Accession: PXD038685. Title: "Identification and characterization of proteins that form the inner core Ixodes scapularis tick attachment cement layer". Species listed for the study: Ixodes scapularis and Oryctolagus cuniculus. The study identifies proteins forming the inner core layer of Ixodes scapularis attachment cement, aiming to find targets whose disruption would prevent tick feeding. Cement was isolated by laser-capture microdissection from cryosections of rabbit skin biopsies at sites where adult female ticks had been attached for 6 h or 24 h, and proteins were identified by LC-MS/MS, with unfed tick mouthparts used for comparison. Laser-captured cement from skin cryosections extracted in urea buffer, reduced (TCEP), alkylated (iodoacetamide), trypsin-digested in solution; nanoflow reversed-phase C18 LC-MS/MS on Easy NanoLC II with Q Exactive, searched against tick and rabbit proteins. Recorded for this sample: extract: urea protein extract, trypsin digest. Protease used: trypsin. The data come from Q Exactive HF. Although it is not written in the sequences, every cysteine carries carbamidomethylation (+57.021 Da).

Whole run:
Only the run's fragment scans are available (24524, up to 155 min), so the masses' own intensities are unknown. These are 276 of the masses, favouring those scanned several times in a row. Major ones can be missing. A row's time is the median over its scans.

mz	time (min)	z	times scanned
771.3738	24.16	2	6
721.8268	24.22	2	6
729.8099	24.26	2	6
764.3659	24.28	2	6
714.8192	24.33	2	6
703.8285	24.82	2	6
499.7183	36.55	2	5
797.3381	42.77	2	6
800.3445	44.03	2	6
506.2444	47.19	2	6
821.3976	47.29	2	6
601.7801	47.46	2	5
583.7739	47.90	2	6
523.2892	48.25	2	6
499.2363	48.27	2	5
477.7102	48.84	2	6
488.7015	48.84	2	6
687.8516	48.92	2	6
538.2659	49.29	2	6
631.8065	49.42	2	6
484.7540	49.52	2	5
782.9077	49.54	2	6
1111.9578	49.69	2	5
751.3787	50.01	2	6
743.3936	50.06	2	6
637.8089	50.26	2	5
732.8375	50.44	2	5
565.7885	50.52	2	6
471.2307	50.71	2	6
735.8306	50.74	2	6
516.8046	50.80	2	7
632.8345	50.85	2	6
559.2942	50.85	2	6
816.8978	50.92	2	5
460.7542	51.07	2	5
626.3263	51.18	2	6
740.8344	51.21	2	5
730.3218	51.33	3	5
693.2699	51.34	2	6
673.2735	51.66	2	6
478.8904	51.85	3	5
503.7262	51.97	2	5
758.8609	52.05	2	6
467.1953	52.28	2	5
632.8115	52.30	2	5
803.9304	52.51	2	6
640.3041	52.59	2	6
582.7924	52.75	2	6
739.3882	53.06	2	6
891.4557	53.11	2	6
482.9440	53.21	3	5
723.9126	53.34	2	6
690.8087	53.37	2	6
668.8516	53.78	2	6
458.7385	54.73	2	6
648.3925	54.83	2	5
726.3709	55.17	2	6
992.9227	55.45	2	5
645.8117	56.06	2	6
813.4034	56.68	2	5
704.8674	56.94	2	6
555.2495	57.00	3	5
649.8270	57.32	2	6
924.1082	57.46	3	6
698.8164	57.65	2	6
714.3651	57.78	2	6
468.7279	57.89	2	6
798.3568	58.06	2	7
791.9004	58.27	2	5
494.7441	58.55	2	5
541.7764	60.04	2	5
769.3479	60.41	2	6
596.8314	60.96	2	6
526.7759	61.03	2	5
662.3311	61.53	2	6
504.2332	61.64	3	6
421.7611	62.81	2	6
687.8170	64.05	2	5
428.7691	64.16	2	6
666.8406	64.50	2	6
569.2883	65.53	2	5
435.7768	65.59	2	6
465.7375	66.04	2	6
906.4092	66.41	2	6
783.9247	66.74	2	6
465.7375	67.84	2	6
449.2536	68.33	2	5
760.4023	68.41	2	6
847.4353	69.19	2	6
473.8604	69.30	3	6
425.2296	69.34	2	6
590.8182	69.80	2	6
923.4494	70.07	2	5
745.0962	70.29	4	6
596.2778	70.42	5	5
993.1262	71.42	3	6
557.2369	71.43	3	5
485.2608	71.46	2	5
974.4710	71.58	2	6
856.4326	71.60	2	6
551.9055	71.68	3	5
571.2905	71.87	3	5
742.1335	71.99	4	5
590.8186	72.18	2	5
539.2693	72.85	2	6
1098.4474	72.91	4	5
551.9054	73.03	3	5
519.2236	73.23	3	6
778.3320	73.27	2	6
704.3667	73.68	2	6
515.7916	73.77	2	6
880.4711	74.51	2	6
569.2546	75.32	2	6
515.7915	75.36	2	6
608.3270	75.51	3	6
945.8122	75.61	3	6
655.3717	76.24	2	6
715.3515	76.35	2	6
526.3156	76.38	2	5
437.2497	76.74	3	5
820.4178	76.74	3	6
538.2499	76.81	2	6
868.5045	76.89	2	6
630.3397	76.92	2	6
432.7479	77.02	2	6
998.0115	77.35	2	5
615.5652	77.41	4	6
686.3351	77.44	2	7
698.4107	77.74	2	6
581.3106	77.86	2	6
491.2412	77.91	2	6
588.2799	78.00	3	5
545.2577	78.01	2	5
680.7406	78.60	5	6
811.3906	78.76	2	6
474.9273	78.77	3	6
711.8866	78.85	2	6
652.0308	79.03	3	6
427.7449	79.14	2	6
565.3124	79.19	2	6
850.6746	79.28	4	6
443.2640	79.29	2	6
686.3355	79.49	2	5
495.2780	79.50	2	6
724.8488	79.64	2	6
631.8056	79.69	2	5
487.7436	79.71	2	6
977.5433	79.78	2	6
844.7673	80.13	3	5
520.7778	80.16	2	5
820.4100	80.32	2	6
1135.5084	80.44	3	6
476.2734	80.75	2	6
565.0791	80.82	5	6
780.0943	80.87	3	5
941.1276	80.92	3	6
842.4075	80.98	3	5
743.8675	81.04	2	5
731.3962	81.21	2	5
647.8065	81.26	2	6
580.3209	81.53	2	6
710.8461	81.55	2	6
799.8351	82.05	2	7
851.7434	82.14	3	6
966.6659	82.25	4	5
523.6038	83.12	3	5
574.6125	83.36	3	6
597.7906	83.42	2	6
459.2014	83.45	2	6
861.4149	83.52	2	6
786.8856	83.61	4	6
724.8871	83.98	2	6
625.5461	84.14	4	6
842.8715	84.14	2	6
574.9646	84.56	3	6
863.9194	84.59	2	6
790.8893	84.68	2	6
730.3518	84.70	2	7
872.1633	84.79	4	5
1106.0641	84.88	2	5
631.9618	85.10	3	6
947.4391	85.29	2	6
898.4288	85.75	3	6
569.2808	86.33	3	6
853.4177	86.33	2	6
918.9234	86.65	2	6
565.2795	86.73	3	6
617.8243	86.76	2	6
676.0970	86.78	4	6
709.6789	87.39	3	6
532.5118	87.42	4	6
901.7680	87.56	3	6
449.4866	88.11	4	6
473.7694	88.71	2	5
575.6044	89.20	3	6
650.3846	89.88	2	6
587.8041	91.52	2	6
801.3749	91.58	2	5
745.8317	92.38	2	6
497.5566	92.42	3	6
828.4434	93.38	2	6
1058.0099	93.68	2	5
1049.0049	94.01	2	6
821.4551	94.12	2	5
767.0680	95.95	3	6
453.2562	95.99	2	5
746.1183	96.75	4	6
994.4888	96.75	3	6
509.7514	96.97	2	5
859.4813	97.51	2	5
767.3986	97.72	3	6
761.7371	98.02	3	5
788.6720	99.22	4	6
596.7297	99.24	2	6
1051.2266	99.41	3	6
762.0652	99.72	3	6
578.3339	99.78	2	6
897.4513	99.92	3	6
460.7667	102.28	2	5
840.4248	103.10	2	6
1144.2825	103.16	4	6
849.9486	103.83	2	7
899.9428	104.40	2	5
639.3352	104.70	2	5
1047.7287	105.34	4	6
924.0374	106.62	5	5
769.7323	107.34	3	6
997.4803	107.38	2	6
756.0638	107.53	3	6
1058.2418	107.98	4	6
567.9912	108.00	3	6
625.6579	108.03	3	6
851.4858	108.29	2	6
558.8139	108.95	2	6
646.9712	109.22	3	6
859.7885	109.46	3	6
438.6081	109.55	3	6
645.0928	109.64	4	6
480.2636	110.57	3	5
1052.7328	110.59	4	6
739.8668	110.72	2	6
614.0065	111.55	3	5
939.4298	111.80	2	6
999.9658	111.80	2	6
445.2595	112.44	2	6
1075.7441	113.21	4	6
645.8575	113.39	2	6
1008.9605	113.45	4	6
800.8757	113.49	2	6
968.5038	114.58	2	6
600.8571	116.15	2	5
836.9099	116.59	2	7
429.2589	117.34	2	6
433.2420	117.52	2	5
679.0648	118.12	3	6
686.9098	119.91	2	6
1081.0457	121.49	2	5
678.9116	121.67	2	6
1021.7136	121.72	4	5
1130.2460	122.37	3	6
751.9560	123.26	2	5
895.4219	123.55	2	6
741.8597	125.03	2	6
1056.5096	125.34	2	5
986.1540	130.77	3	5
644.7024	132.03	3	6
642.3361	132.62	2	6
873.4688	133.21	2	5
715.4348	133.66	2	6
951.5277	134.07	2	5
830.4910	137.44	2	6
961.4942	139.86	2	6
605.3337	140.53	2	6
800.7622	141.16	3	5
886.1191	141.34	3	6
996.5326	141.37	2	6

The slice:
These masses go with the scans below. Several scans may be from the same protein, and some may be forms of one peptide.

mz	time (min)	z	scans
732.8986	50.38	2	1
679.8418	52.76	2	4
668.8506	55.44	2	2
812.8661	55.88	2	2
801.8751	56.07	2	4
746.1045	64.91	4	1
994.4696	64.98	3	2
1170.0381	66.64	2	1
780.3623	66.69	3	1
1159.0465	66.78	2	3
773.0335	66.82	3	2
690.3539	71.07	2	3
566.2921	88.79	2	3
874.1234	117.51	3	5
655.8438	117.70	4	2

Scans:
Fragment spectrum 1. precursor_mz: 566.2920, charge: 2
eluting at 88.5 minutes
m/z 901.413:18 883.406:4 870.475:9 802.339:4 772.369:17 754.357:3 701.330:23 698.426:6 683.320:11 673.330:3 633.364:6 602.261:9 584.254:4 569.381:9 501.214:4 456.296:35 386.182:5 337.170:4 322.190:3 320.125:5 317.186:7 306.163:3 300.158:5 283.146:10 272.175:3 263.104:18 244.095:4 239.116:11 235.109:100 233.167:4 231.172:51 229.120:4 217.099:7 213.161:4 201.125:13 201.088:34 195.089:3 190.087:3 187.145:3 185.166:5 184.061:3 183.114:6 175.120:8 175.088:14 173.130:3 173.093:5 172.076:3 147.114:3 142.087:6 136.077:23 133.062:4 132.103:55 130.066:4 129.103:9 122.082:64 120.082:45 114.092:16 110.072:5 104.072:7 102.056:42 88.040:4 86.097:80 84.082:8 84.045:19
Sequence: THFDTVAEVL (99%)
Protein: Salivary cystatin-L (IscW_ISCW018603, B7PKZ2)
Matched peaks: E-H2O immonium = 84.045, L/I immonium = 86.097, D immonium = 88.040, E immonium = 102.056, H immonium = 110.072, y1-H2O = 114.092, F immonium = 120.082, y1 = 132.103, y2-H2O = 213.161, y2 = 231.172, b2 = 239.116, int VAE = 300.158, b3 = 386.182, b4 = 501.214, b5-H2O = 584.254, b5 = 602.261, b6-H2O = 683.320, b6 = 701.330, b7-H2O = 754.357, b7 = 772.369, b8-H2O = 883.406, b8 = 901.413

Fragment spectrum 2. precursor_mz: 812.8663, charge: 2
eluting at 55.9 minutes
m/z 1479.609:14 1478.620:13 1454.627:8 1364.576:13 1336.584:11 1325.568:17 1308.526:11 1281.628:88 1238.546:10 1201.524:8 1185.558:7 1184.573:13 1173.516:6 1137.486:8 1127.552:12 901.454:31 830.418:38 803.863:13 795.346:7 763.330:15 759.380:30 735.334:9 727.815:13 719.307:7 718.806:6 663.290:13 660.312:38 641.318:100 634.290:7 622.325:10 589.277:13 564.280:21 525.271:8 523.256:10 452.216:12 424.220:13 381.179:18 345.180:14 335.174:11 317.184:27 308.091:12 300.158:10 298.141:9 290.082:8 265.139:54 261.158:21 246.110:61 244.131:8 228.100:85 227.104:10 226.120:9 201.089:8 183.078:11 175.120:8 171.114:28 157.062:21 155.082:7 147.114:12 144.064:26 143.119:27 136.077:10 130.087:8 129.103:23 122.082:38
Sequence: no reliable match

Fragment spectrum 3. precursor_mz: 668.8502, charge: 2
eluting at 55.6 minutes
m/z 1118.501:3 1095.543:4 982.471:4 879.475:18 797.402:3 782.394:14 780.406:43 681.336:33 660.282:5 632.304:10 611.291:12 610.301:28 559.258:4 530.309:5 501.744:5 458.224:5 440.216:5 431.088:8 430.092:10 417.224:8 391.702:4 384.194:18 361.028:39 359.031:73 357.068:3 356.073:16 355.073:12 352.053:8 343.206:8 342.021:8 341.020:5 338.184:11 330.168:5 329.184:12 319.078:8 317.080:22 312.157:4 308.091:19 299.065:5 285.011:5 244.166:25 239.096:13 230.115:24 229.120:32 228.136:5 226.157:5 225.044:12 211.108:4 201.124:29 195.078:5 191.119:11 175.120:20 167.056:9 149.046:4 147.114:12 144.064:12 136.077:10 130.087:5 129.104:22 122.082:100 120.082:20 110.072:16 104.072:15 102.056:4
Sequence: VETQVVAGTNYR (99%)
Protein: Salivary cystatin-L (IscW_ISCW018603, B7PKZ2) (or a close relative)
Matched peaks: E immonium = 102.056, Y immonium = 136.077, y1 = 175.120, a2 = 201.124, b2-H2O = 211.108, int VAG = 228.136, b2 = 229.120, int AGT = 230.115, b3-H2O = 312.157, int TQV = 329.184, b3 = 330.168, y2 = 338.184, b4-H2O = 440.216, b4 = 458.224, y5 = 610.301, y6 = 681.336, y7 = 780.406, y8 = 879.475

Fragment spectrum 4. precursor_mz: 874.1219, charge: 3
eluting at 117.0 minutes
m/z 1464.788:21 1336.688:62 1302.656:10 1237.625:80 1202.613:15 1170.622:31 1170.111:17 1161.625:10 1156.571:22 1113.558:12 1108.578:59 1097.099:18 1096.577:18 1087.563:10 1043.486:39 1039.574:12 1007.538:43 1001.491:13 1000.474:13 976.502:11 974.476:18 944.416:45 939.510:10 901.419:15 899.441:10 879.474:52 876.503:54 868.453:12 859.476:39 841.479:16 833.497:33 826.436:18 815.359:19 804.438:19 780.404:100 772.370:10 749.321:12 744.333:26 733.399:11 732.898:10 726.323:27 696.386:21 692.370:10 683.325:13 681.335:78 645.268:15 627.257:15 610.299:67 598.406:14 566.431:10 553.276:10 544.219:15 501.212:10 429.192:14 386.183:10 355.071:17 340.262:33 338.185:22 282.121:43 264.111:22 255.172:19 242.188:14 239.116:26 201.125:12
Relative to scan 3, this peptide measures about 1283.66 Da heavier. The peaks in common include scan 3's y2, y5, y6, y7 and y8.
Sequence: [+43.0058]-THFDTVAEVLKVETQVVAGTNYR (90%)
Protein: Salivary cystatin-L (IscW_ISCW018603, B7PKZ2)
Matched peaks: int TV = 201.125, int LK = 242.188, b2-H2O = 264.111, b2 = 282.121, y2 = 338.185, b3 = 429.192, int HFDT = 501.212, b4 = 544.219, y4 = 553.276, y5 = 610.299, b5-H2O = 627.257, b5 = 645.268, y6 = 681.335, b12++ = 692.370, b6-H2O = 726.323, y13++ = 732.898, y13++ M+1 = 733.399, b6 = 744.333, y7 = 780.404, p-NH3+++ = 868.453, y8 = 879.474, b8 = 944.416, y9 = 1007.538, b9 = 1043.486, y20++ = 1096.577, y10 = 1108.578, b10 = 1156.571, y21++ = 1170.111, y21++ M+1 = 1170.622, y11 = 1237.625, y12 = 1336.688, y13 = 1464.788

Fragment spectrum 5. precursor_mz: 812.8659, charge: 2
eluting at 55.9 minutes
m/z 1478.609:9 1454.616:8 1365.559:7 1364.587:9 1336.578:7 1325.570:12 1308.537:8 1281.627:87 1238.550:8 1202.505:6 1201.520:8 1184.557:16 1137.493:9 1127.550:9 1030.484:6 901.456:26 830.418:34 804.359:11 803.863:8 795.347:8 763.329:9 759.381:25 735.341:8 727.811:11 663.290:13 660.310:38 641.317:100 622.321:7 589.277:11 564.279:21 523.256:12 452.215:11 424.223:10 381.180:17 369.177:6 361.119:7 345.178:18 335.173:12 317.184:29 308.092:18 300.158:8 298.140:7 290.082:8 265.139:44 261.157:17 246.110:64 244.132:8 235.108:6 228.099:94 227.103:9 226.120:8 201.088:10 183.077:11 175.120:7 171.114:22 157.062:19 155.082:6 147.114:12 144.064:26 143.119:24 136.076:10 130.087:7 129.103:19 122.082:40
Sequence: VAESTCELTSTYNK, carrying a sodium ion in place of a proton (+21.982 Da) at an undetermined site (90%)
Protein: Salivary cystatin-L (IscW_ISCW018603, B7PKZ2) (or a close relative)
Matched peaks: y1-H2O = 129.103, y1-NH3 = 130.087, Y immonium = 136.076, a2 = 143.119, y1 = 147.114, b2 = 171.114, y2-NH3 = 244.132, y2 = 261.157, b3 = 300.158, b4-H2O = 369.177, y3 = 424.223, y11++ = 663.290, y12++ = 727.811, y13++ = 763.329, p-H2O++ = 803.863, p-NH3++ = 804.359, y9 = 1137.493, b11 = 1201.520, y10 = 1238.550, y11-NH3 = 1308.537, y11 = 1325.570, a12 = 1336.578, b12 = 1364.587, y12 = 1454.616, b13 = 1478.609

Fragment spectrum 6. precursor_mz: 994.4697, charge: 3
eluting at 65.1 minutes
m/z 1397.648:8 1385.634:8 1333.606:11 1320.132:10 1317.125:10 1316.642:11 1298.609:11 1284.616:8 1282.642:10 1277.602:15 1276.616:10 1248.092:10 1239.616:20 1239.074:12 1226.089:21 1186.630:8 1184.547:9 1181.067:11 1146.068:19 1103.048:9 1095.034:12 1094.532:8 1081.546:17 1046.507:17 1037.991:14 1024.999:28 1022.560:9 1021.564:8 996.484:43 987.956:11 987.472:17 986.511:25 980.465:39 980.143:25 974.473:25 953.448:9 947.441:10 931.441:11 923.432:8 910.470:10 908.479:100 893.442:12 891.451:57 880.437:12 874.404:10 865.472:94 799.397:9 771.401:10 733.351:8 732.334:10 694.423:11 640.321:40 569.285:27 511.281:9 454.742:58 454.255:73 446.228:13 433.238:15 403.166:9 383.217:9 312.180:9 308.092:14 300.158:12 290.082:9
Sequence: unidentified

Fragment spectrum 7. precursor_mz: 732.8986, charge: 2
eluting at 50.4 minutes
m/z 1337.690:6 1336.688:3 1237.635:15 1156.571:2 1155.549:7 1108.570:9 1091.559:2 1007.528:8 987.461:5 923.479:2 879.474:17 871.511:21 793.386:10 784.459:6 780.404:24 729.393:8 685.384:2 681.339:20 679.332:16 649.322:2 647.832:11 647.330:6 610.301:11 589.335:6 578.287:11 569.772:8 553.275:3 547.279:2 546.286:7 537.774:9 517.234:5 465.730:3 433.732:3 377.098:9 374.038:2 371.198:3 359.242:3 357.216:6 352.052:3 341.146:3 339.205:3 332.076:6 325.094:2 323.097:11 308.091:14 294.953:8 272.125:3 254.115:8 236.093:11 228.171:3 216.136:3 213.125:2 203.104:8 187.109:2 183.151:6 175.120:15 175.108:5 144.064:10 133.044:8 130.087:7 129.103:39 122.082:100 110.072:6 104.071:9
Against scan 3, this peptide measures about 128.10 Da heavier. The peaks in common include scan 3's y1, y5, y6, y7 and y8. Shifted by that mass: scan 3's b2 to 357.216 (b3 here).
Sequence: KVETQVVAGTNYR (99%)
Protein: Salivary cystatin-L (IscW_ISCW018603, B7PKZ2) (or a close relative)
Matched peaks: y1 = 175.120, b2 = 228.171, b3-H2O = 339.205, b3 = 357.216, y10-NH3++ = 546.286, y4 = 553.275, y5 = 610.301, y6 = 681.339, b6 = 685.384, y7 = 780.404, b7 = 784.459, y8 = 879.474, y9 = 1007.528, y10-NH3 = 1091.559, y10 = 1108.570, y11 = 1237.635, y12 = 1336.688

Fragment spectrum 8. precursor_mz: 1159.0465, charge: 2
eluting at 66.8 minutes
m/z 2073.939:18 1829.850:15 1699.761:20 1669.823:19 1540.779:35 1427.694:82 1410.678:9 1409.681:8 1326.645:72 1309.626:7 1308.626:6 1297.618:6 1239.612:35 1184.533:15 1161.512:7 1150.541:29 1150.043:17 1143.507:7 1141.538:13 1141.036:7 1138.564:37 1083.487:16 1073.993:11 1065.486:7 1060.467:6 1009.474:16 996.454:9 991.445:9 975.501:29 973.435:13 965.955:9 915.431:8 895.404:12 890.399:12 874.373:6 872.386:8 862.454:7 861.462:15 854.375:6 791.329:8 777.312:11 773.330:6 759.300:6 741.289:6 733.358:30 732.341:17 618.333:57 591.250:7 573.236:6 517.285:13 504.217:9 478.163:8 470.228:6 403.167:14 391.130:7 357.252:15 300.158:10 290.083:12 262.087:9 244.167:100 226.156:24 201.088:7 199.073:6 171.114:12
Against scan 5, this peptide measures about 692.36 Da heavier. Recurring here: scan 5's b2 and b3. Moved by the same mass, divided by the ion's charge: that scan's y9 to 1829.850 (y15 here), y11++ to 1009.474 (y17++ here), y12++ to 1073.993 (y18++ here).
Sequence: VAESTCELTSTYNKDTCLPK (99%)
Protein: Salivary cystatin-L (IscW_ISCW018603, B7PKZ2) (or a close relative)
Matched peaks: b2 = 171.114, int AE = 201.088, y2-H2O = 226.156, y2 = 244.167, int TC = 262.087, int CE = 290.083, b3 = 300.158, y3 = 357.252, int TCE = 391.130, int CEL = 403.167, b5-H2O = 470.228, int ESTC = 478.163, int TCEL = 504.217, y4 = 517.285, y5 = 618.333, y6 = 733.358, b7-H2O = 759.300, b7 = 777.312, y7 = 861.462, b8-H2O = 872.386, b8 = 890.399, y15++ = 915.431, y16++ = 965.955, b9-H2O = 973.435, y8 = 975.501, b9 = 991.445, y17++ = 1009.474, b10-H2O = 1060.467, y18-NH3++ = 1065.486, y18++ = 1073.993, y9 = 1138.564, p-H2O++ = 1150.043, p-NH3++ = 1150.541, b11-H2O = 1161.512, y10 = 1239.612, y11-H2O = 1308.626, y11-NH3 = 1309.626, y11 = 1326.645, y12-H2O = 1409.681, y12-NH3 = 1410.678, y12 = 1427.694, y13 = 1540.779, y14 = 1669.823, b15 = 1699.761, y15 = 1829.850, b18 = 2073.939

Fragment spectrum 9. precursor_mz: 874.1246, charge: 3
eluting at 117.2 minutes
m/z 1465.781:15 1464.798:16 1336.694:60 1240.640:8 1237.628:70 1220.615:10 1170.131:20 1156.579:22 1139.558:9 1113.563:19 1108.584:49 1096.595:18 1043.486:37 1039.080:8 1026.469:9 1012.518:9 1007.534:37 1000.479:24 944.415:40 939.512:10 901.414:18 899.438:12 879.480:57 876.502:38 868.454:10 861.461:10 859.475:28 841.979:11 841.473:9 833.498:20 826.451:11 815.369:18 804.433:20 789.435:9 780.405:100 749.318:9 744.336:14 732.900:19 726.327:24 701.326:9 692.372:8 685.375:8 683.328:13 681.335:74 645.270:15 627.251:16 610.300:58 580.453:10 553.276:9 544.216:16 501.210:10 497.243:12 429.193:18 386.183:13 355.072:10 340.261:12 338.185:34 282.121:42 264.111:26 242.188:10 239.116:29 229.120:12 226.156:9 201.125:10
Same precursor as scan 4 and at about the same time. Shared peaks include that scan's y9, y10, y11, y12, y13, y13++, y20++ and y21++.
Sequence: [+43.0058]-THFDTVAEVLKVETQVVAGTNYR (90%)
Protein: Salivary cystatin-L (IscW_ISCW018603, B7PKZ2)
Matched peaks: int TV = 201.125, int EV = 229.120, int LK = 242.188, b2-H2O = 264.111, b2 = 282.121, y2 = 338.185, b3 = 429.193, int HFDT = 501.210, b4 = 544.216, y4 = 553.276, y5 = 610.300, b5-H2O = 627.251, b5 = 645.270, y6 = 681.335, b12++ = 692.372, b6-H2O = 726.327, y13++ = 732.900, b6 = 744.336, y7 = 780.405, y14++ = 789.435, b7 = 815.369, y8-H2O = 861.461, p-NH3+++ = 868.454, y8 = 879.480, b8 = 944.415, y9 = 1007.534, y19++ = 1039.080, b9 = 1043.486, y20++ = 1096.595, y10 = 1108.584, b10 = 1156.579, y21++ = 1170.131, y11-NH3 = 1220.615, y11 = 1237.628, y12 = 1336.694, y13 = 1464.798

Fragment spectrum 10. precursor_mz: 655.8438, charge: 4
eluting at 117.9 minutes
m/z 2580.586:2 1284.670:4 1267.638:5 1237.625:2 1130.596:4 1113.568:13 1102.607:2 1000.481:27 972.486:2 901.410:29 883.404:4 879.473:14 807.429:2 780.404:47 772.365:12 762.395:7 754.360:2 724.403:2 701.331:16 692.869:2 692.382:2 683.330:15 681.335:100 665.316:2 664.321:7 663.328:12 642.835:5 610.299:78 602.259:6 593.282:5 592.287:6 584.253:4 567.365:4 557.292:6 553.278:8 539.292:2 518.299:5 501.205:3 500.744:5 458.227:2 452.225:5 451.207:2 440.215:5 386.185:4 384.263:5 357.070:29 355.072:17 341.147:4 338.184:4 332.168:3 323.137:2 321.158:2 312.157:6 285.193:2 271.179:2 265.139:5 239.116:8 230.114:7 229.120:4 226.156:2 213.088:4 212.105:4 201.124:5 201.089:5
The same neutral mass and time as scan 9, whose b12++, y2, y4, y5, y6, y7, y8 and y11 recur. So this is probably the same peptide, though this scan can't settle it alone.
Sequence: unidentified

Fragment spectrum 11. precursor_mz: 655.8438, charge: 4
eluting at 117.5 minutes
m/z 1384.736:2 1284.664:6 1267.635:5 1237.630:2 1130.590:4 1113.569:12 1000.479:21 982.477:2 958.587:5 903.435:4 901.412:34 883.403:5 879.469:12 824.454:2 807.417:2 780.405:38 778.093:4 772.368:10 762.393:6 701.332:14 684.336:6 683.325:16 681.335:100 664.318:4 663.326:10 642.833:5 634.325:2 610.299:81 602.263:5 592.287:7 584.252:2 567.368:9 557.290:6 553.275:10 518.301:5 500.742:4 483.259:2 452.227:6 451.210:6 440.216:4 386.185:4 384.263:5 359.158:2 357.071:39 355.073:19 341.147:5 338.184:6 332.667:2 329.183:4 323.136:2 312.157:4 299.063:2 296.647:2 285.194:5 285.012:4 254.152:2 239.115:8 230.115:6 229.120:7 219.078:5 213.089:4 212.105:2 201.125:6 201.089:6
Same neutral mass and time as scan 4, whose y2, y4, y5, y6, y7, y8 and y11 recur. So it is probably the same peptide, although on its own this scan gives no match.
Sequence: not identified

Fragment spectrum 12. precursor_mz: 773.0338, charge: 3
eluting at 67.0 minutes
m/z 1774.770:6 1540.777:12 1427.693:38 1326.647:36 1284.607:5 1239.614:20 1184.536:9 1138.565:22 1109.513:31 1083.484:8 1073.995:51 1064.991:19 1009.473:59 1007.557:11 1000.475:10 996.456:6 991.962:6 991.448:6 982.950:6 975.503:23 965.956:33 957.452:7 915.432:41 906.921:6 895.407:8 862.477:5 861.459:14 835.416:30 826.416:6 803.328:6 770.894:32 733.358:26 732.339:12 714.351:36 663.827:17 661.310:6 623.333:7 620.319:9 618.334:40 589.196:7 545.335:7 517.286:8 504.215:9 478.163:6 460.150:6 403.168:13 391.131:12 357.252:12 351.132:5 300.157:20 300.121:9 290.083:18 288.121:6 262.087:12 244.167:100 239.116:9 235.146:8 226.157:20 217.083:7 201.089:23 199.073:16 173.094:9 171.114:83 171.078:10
Same neutral mass as scan 8, at another charge and at about the same time. Recurring here: that scan's y10, y11, y12, y13, y15++, y16++, y17++ and y18++.
Sequence: VAESTCELTSTYNKDTCLPK (99%)
Protein: Salivary cystatin-L (IscW_ISCW018603, B7PKZ2) (or a close relative)
Matched peaks: b2 = 171.114, int AE-CO = 173.094, int ES-H2O = 199.073, int AE = 201.089, int ES = 217.083, y2-H2O = 226.157, y2 = 244.167, int TC = 262.087, int AES = 288.121, int CE = 290.083, b3 = 300.157, y3 = 357.252, int TCE = 391.131, int CEL = 403.168, int ESTC = 478.163, int TCEL = 504.215, y4 = 517.286, y5 = 618.334, y11++ = 663.827, y12++ = 714.351, y6 = 733.358, y13++ = 770.894, y14-H2O++ = 826.416, y14++ = 835.416, y7 = 861.459, y15-NH3++ = 906.921, y15++ = 915.432, y16++ = 965.956, y8 = 975.503, b9 = 991.448, y17-H2O++ = 1000.475, y17++ = 1009.473, y18-H2O++ = 1064.991, y18++ = 1073.995, y19++ = 1109.513, y9 = 1138.565, y10 = 1239.614, y11 = 1326.647, y12 = 1427.693, y13 = 1540.777

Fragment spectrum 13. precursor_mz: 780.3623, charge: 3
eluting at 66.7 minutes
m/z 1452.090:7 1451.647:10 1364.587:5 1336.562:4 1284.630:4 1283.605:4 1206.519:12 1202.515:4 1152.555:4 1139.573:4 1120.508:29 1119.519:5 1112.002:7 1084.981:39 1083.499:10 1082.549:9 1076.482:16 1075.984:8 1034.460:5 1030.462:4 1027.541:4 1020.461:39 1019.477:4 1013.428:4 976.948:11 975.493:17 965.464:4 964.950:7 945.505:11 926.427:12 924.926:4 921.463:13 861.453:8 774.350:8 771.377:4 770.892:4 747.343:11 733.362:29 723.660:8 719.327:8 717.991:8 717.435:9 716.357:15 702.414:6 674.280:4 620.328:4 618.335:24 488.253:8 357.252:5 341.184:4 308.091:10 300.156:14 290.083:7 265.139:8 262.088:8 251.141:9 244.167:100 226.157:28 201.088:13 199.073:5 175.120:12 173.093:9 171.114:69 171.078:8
Compared with scan 12, the neutral mass is about 21.99 Da heavier. Recurring here: scan 12's b3, y2, y3, y5, y6, y7, y8 and y13++. Moved by the same mass, divided by the ion's charge: scan 12's b9 to 1013.428, y15++ to 926.427, y16++ to 976.948, y17++ to 1020.461, y18++ to 1084.981.
Sequence: VAESTCELTSTYNKDTCLPK with a sodium ion in place of a proton (+21.982 Da) (unlocalised) (90%)
Protein: Salivary cystatin-L (IscW_ISCW018603, B7PKZ2) (or a close relative)
Matched peaks: b2 = 171.114, int AE-CO = 173.093, int AE = 201.088, y2-H2O = 226.157, y2 = 244.167, int TC = 262.088, b3 = 300.156, y3 = 357.252, y8++ = 488.253, y5 = 618.335, y18+++ = 723.660, y6 = 733.362, y13++ = 770.892, p-H2O+++ = 774.350, y7 = 861.453, y15++ = 926.427, y8 = 975.493, y16++ = 976.948, b9 = 1013.428, y17++ = 1020.461, y18-H2O++ = 1075.984, y18-NH3++ = 1076.482, y18++ = 1084.981, y19-NH3++ = 1112.002, y19++ = 1120.508, b12 = 1364.587

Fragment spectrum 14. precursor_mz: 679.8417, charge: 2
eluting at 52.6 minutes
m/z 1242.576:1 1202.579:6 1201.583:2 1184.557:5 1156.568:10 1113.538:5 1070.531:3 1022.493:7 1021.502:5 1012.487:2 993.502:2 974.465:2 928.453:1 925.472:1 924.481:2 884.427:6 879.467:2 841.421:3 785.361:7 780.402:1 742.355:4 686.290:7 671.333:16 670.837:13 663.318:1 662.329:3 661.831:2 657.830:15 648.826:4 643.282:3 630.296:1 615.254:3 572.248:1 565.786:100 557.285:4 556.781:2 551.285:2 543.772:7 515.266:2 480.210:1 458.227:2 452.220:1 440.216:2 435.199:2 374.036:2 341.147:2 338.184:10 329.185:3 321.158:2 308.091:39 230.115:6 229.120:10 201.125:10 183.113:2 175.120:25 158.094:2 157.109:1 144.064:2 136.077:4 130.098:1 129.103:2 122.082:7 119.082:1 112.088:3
Sequence: unassigned

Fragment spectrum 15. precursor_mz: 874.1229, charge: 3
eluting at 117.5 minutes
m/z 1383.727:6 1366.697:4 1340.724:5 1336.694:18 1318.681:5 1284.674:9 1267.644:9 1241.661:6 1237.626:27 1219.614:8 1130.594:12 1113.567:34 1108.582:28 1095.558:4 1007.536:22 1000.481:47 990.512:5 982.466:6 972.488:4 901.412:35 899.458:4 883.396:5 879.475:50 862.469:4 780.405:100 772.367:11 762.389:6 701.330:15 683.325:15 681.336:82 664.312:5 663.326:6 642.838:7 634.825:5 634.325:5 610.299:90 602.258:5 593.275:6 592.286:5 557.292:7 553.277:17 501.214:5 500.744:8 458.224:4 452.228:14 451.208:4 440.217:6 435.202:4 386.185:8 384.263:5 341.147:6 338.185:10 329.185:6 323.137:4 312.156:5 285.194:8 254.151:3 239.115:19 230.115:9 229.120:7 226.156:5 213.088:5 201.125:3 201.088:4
The same precursor as scan 4. A modification may sit on another residue here, which would move the fragments between the two sites. Shared peaks include scan 4's y5, y6, y7, y8, y9, y10, y11 and y12.
Sequence: THFDTVAEVLK[+43.0058]VETQVVAGTNYR (90%)
Protein: Salivary cystatin-L (IscW_ISCW018603, B7PKZ2)
Matched peaks: int AE = 201.088, int TV = 201.125, int EV = 229.120, int TQ = 230.115, b2 = 239.115, int LK[+43.0058] = 285.194, int TQV = 329.185, y2 = 338.185, int VLK[+43.0058] = 384.263, b3 = 386.185, y3-NH3 = 435.202, b8++ = 451.208, y3 = 452.228, b9++ = 500.744, b4 = 501.214, y4 = 553.277, b10++ = 557.292, y5-H2O = 592.286, y5-NH3 = 593.275, b5 = 602.258, y5 = 610.299, b11-NH3++ = 634.325, b11-NH3++ M+1 = 634.825, b11++ = 642.838, y6-H2O = 663.326, y6-NH3 = 664.312, y6 = 681.336, b6-H2O = 683.325, b6 = 701.330, y7-H2O = 762.389, b7 = 772.367, y7 = 780.405, y8 = 879.475, b8-H2O = 883.396, b8 = 901.412, a9 = 972.488, b9-H2O = 982.466, y9-NH3 = 990.512, b9 = 1000.481, y9 = 1007.536, b10-H2O = 1095.558, y10 = 1108.582, b10 = 1113.567, y11-H2O = 1219.614, y11 = 1237.626, b11-NH3 = 1267.644, b11 = 1284.674, y12-H2O = 1318.681, y12 = 1336.694, b12-NH3 = 1366.697, b12 = 1383.727

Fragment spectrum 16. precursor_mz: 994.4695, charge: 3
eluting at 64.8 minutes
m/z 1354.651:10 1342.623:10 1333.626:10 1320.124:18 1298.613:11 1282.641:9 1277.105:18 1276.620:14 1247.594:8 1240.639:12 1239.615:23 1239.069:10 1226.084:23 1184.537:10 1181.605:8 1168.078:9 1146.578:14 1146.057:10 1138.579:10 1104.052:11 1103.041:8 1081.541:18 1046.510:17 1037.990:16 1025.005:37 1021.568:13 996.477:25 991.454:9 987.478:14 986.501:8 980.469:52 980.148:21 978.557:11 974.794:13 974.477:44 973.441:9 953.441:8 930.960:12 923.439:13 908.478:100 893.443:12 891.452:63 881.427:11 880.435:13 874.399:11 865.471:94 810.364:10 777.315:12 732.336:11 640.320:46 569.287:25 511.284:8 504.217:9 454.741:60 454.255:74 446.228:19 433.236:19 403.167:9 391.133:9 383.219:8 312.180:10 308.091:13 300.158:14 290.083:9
Sequence: not identified

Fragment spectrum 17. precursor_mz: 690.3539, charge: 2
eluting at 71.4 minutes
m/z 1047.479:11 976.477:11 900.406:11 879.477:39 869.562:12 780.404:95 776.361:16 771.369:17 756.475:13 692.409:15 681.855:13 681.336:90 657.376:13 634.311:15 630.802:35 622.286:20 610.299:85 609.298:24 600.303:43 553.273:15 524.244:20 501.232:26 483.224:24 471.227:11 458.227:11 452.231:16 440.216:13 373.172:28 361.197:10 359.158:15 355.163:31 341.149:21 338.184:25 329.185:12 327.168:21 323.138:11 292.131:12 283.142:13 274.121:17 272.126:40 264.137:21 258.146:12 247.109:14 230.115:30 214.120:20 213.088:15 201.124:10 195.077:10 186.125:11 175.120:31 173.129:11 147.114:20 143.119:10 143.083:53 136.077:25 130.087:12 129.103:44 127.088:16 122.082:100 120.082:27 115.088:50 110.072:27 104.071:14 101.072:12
Compared with scan 3, the neutral mass is about 43.01 Da heavier. The peaks in common include that scan's y1, y2, y5, y6, y7 and y8. Moved by the same mass: scan 3's b2 to 272.126, b3 to 373.172, b4 to 501.232.
Sequence: [+43.0058]-VETQVVAGTNYR (90%)
Protein: Salivary cystatin-L (IscW_ISCW018603, B7PKZ2) (or a close relative)
Matched peaks: Q immonium = 101.072, a1 = 115.088, Y immonium = 136.077, b1 = 143.083, y1 = 175.120, int TQ = 230.115, b2 = 272.126, int TQV = 329.185, y2 = 338.184, int ETQ-H2O = 341.149, b3-H2O = 355.163, int ETQ = 359.158, b3 = 373.172, y3 = 452.231, int ETQV = 458.227, b4-H2O = 483.224, b4 = 501.232, y4 = 553.273, b5 = 600.303, y5 = 610.299, y6 = 681.336, y7 = 780.404, y8 = 879.477

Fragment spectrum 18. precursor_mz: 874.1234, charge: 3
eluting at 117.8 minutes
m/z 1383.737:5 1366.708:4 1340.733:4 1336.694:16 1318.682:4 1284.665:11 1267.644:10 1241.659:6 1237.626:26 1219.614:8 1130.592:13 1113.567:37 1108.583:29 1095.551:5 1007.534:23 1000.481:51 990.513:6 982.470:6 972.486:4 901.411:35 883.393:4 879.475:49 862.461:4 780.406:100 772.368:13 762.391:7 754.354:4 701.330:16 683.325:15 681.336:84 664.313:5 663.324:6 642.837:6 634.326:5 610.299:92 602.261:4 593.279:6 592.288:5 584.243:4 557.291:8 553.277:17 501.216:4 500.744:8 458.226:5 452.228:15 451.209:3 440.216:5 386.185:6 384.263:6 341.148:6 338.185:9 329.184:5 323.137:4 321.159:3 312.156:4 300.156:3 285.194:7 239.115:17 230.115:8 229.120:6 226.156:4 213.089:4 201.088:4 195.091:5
The same precursor as scan 15 and at about the same time. The peaks in common include scan 15's y5, y6, y7, y8, y9, y10, y11 and y12.
Sequence: THFDTVAEVLK[+43.0058]VETQVVAGTNYR (90%)
Protein: Salivary cystatin-L (IscW_ISCW018603, B7PKZ2)
Matched peaks: int AE = 201.088, int EV = 229.120, int TQ = 230.115, b2 = 239.115, int LK[+43.0058] = 285.194, int VAE = 300.156, y2-NH3 = 321.159, int TQV = 329.184, y2 = 338.185, int VLK[+43.0058] = 384.263, b3 = 386.185, b8++ = 451.209, y3 = 452.228, int VETQ = 458.226, b9++ = 500.744, b4 = 501.216, y4 = 553.277, b10++ = 557.291, y5-H2O = 592.288, b5 = 602.261, y5 = 610.299, b11-NH3++ = 634.326, b11++ = 642.837, y6-H2O = 663.324, y6-NH3 = 664.313, y6 = 681.336, b6-H2O = 683.325, b6 = 701.330, b7-H2O = 754.354, y7-H2O = 762.391, b7 = 772.368, y7 = 780.406, y8 = 879.475, b8-H2O = 883.393, b8 = 901.411, a9 = 972.486, b9-H2O = 982.470, y9-NH3 = 990.513, b9 = 1000.481, y9 = 1007.534, b10-H2O = 1095.551, y10 = 1108.583, b10 = 1113.567, y11-H2O = 1219.614, y11 = 1237.626, b11-NH3 = 1267.644, b11 = 1284.665, y12-H2O = 1318.682, y12 = 1336.694, b12-NH3 = 1366.708, b12 = 1383.737

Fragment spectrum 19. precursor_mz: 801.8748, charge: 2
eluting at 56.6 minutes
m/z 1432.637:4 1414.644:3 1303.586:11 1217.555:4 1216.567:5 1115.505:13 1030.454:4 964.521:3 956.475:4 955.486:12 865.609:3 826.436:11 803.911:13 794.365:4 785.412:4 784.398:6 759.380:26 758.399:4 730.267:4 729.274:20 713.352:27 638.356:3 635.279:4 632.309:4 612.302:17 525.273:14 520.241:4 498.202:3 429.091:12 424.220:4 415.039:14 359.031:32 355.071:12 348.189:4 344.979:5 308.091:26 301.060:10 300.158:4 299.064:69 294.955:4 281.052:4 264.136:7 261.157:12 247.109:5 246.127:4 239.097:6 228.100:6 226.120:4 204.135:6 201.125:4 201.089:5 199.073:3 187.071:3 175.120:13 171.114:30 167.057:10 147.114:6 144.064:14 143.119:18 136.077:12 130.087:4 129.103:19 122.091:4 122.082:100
Against scan 5, this peptide measures about 21.98 Da lighter. Recurring here: that scan's b2, b3, y1, y2 and y3. Moved by the same mass: scan 5's y9 to 1115.505, y10 to 1216.567, y11 to 1303.586, y12 to 1432.637.
Sequence: VAESTCELTSTYNK (99%)
Protein: Salivary cystatin-L (IscW_ISCW018603, B7PKZ2) (or a close relative)
Matched peaks: y1-H2O = 129.103, y1-NH3 = 130.087, Y immonium = 136.077, a2 = 143.119, y1 = 147.114, b2 = 171.114, y2 = 261.157, b3 = 300.158, y3 = 424.220, y4 = 525.273, y5 = 612.302, y6 = 713.352, y7 = 826.436, y8 = 955.486, y9 = 1115.505, y10 = 1216.567, y11 = 1303.586, y12 = 1432.637

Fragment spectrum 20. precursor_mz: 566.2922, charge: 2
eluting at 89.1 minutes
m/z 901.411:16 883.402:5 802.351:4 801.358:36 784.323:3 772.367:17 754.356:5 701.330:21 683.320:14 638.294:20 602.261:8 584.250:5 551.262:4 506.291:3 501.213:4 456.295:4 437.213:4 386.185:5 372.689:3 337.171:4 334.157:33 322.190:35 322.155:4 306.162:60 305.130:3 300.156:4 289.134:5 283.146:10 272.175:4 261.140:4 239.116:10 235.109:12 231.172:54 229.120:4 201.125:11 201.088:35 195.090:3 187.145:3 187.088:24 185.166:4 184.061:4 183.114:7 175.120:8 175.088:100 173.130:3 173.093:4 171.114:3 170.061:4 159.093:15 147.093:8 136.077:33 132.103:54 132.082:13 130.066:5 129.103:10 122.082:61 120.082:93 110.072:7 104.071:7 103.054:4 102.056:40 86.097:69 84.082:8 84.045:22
The same precursor as scan 1. Recurring here: scan 1's b3, b4, b5, b6, b7, b8, y1 and y2.
Sequence: THFDTVAEVL (99%)
Protein: Salivary cystatin-L (IscW_ISCW018603, B7PKZ2)
Matched peaks: E-H2O immonium = 84.045, L/I immonium = 86.097, E immonium = 102.056, H immonium = 110.072, F immonium = 120.082, y1 = 132.103, y2 = 231.172, b2 = 239.116, int VAE = 300.156, b3 = 386.185, b4 = 501.213, b5-H2O = 584.250, b5 = 602.261, b6-H2O = 683.320, b6 = 701.330, b7-H2O = 754.356, b7 = 772.367, b8-H2O = 883.402, b8 = 901.411

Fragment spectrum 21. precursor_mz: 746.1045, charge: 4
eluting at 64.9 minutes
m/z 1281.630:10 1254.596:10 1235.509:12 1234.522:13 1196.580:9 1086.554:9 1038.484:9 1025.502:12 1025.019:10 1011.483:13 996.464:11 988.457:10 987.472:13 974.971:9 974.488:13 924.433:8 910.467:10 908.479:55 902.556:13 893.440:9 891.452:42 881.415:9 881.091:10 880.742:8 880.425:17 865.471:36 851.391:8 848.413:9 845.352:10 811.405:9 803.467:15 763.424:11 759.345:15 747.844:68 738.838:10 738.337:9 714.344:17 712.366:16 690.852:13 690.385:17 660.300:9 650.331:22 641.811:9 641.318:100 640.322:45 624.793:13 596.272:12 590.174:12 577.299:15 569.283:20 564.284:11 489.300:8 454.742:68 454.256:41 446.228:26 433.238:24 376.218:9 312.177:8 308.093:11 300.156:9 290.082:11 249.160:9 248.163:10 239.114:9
Sequence: no reliable match

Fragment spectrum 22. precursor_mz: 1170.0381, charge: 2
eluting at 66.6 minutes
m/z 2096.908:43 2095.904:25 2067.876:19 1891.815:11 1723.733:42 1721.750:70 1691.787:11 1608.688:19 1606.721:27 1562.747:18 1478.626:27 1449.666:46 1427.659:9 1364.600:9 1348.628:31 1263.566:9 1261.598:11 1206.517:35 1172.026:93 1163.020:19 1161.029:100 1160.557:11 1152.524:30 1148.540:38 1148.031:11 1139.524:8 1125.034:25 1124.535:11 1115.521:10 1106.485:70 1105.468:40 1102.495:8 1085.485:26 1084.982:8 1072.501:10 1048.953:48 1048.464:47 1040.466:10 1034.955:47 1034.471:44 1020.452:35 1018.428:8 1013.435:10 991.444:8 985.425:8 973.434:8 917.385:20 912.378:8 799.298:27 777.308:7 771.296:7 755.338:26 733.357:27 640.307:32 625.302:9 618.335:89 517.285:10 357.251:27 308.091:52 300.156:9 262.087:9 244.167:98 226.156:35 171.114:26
Sequence: none found

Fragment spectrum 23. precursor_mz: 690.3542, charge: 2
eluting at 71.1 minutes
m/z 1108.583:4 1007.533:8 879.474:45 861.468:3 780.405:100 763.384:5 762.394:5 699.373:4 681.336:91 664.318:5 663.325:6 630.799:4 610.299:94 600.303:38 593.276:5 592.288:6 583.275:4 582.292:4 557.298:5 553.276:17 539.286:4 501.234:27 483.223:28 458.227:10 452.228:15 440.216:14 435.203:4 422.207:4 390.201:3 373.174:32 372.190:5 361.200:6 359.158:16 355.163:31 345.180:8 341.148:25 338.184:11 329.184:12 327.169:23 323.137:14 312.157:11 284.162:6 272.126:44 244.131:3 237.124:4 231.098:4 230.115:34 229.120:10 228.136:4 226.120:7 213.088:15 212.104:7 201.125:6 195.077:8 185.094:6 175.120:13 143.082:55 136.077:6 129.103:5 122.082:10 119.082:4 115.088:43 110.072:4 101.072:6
The same precursor as scan 17 and at about the same time. Shared peaks include that scan's y1, y2, y3, y4, y5, y6, y7 and y8.
Sequence: [+43.0058]-VETQVVAGTNYR (85%)
Protein: Salivary cystatin-L (IscW_ISCW018603, B7PKZ2) (or a close relative)
Matched peaks: Q immonium = 101.072, a1 = 115.088, Y immonium = 136.077, b1 = 143.082, y1 = 175.120, int TQ-H2O = 212.104, int ET-H2O = 213.088, int QV = 228.136, int TQ = 230.115, int ET = 231.098, a2 = 244.131, b2 = 272.126, int TQV = 329.184, y2 = 338.184, int ETQ-H2O = 341.148, a3 = 345.180, b3-H2O = 355.163, int ETQ = 359.158, b3 = 373.174, y3-NH3 = 435.203, y3 = 452.228, int ETQV = 458.227, b4-H2O = 483.223, b4 = 501.234, y4 = 553.276, b5-H2O = 582.292, b5-NH3 = 583.275, y5-H2O = 592.288, y5-NH3 = 593.276, b5 = 600.303, y5 = 610.299, y6-H2O = 663.325, y6 = 681.336, b6 = 699.373, y7-H2O = 762.394, y7-NH3 = 763.384, y7 = 780.405, y8-H2O = 861.468, y8 = 879.474, y9 = 1007.533, y10 = 1108.583

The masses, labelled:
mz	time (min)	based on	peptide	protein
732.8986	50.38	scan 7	KVETQVVAGTNYR	IscW_ISCW018603 (or a close relative)
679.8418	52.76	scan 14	no label	-
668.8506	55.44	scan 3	VETQVVAGTNYR	IscW_ISCW018603 (or a close relative)
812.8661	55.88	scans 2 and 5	VAESTCELTSTYNK with a sodium ion in place of a proton (+21.982 Da) (unlocalised)	IscW_ISCW018603 (or a close relative)
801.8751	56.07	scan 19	VAESTCELTSTYNK	IscW_ISCW018603 (or a close relative)
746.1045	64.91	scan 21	no label	-
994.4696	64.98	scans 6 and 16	no label	-
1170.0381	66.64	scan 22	no label	-
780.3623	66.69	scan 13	VAESTCELTSTYNKDTCLPK + a sodium ion in place of a proton (+21.982 Da) (site open)	IscW_ISCW018603 (or a close relative)
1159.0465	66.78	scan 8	VAESTCELTSTYNKDTCLPK	IscW_ISCW018603 (or a close relative)
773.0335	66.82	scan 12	VAESTCELTSTYNKDTCLPK	IscW_ISCW018603 (or a close relative)
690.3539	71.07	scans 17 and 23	[+43.0058]-VETQVVAGTNYR	IscW_ISCW018603 (or a close relative)
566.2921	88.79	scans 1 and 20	THFDTVAEVL	IscW_ISCW018603
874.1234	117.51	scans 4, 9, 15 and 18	THFDTVAEVLK[+43.0058]VETQVVAGTNYR	IscW_ISCW018603
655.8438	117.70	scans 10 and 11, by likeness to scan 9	[+43.0058]-THFDTVAEVLKVETQVVAGTNYR	IscW_ISCW018603

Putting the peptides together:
- Scans 1, 3, 4, 5, 7, 8, 9, 12, 13, 15, 17, 18, 19, 20 and 23: 6 peptides of Salivary cystatin-L (IscW_ISCW018603, B7PKZ2). These scans cover residues 57-79 and 84-103 of its 133 residues. 4 of the peptides could also come from a close relative.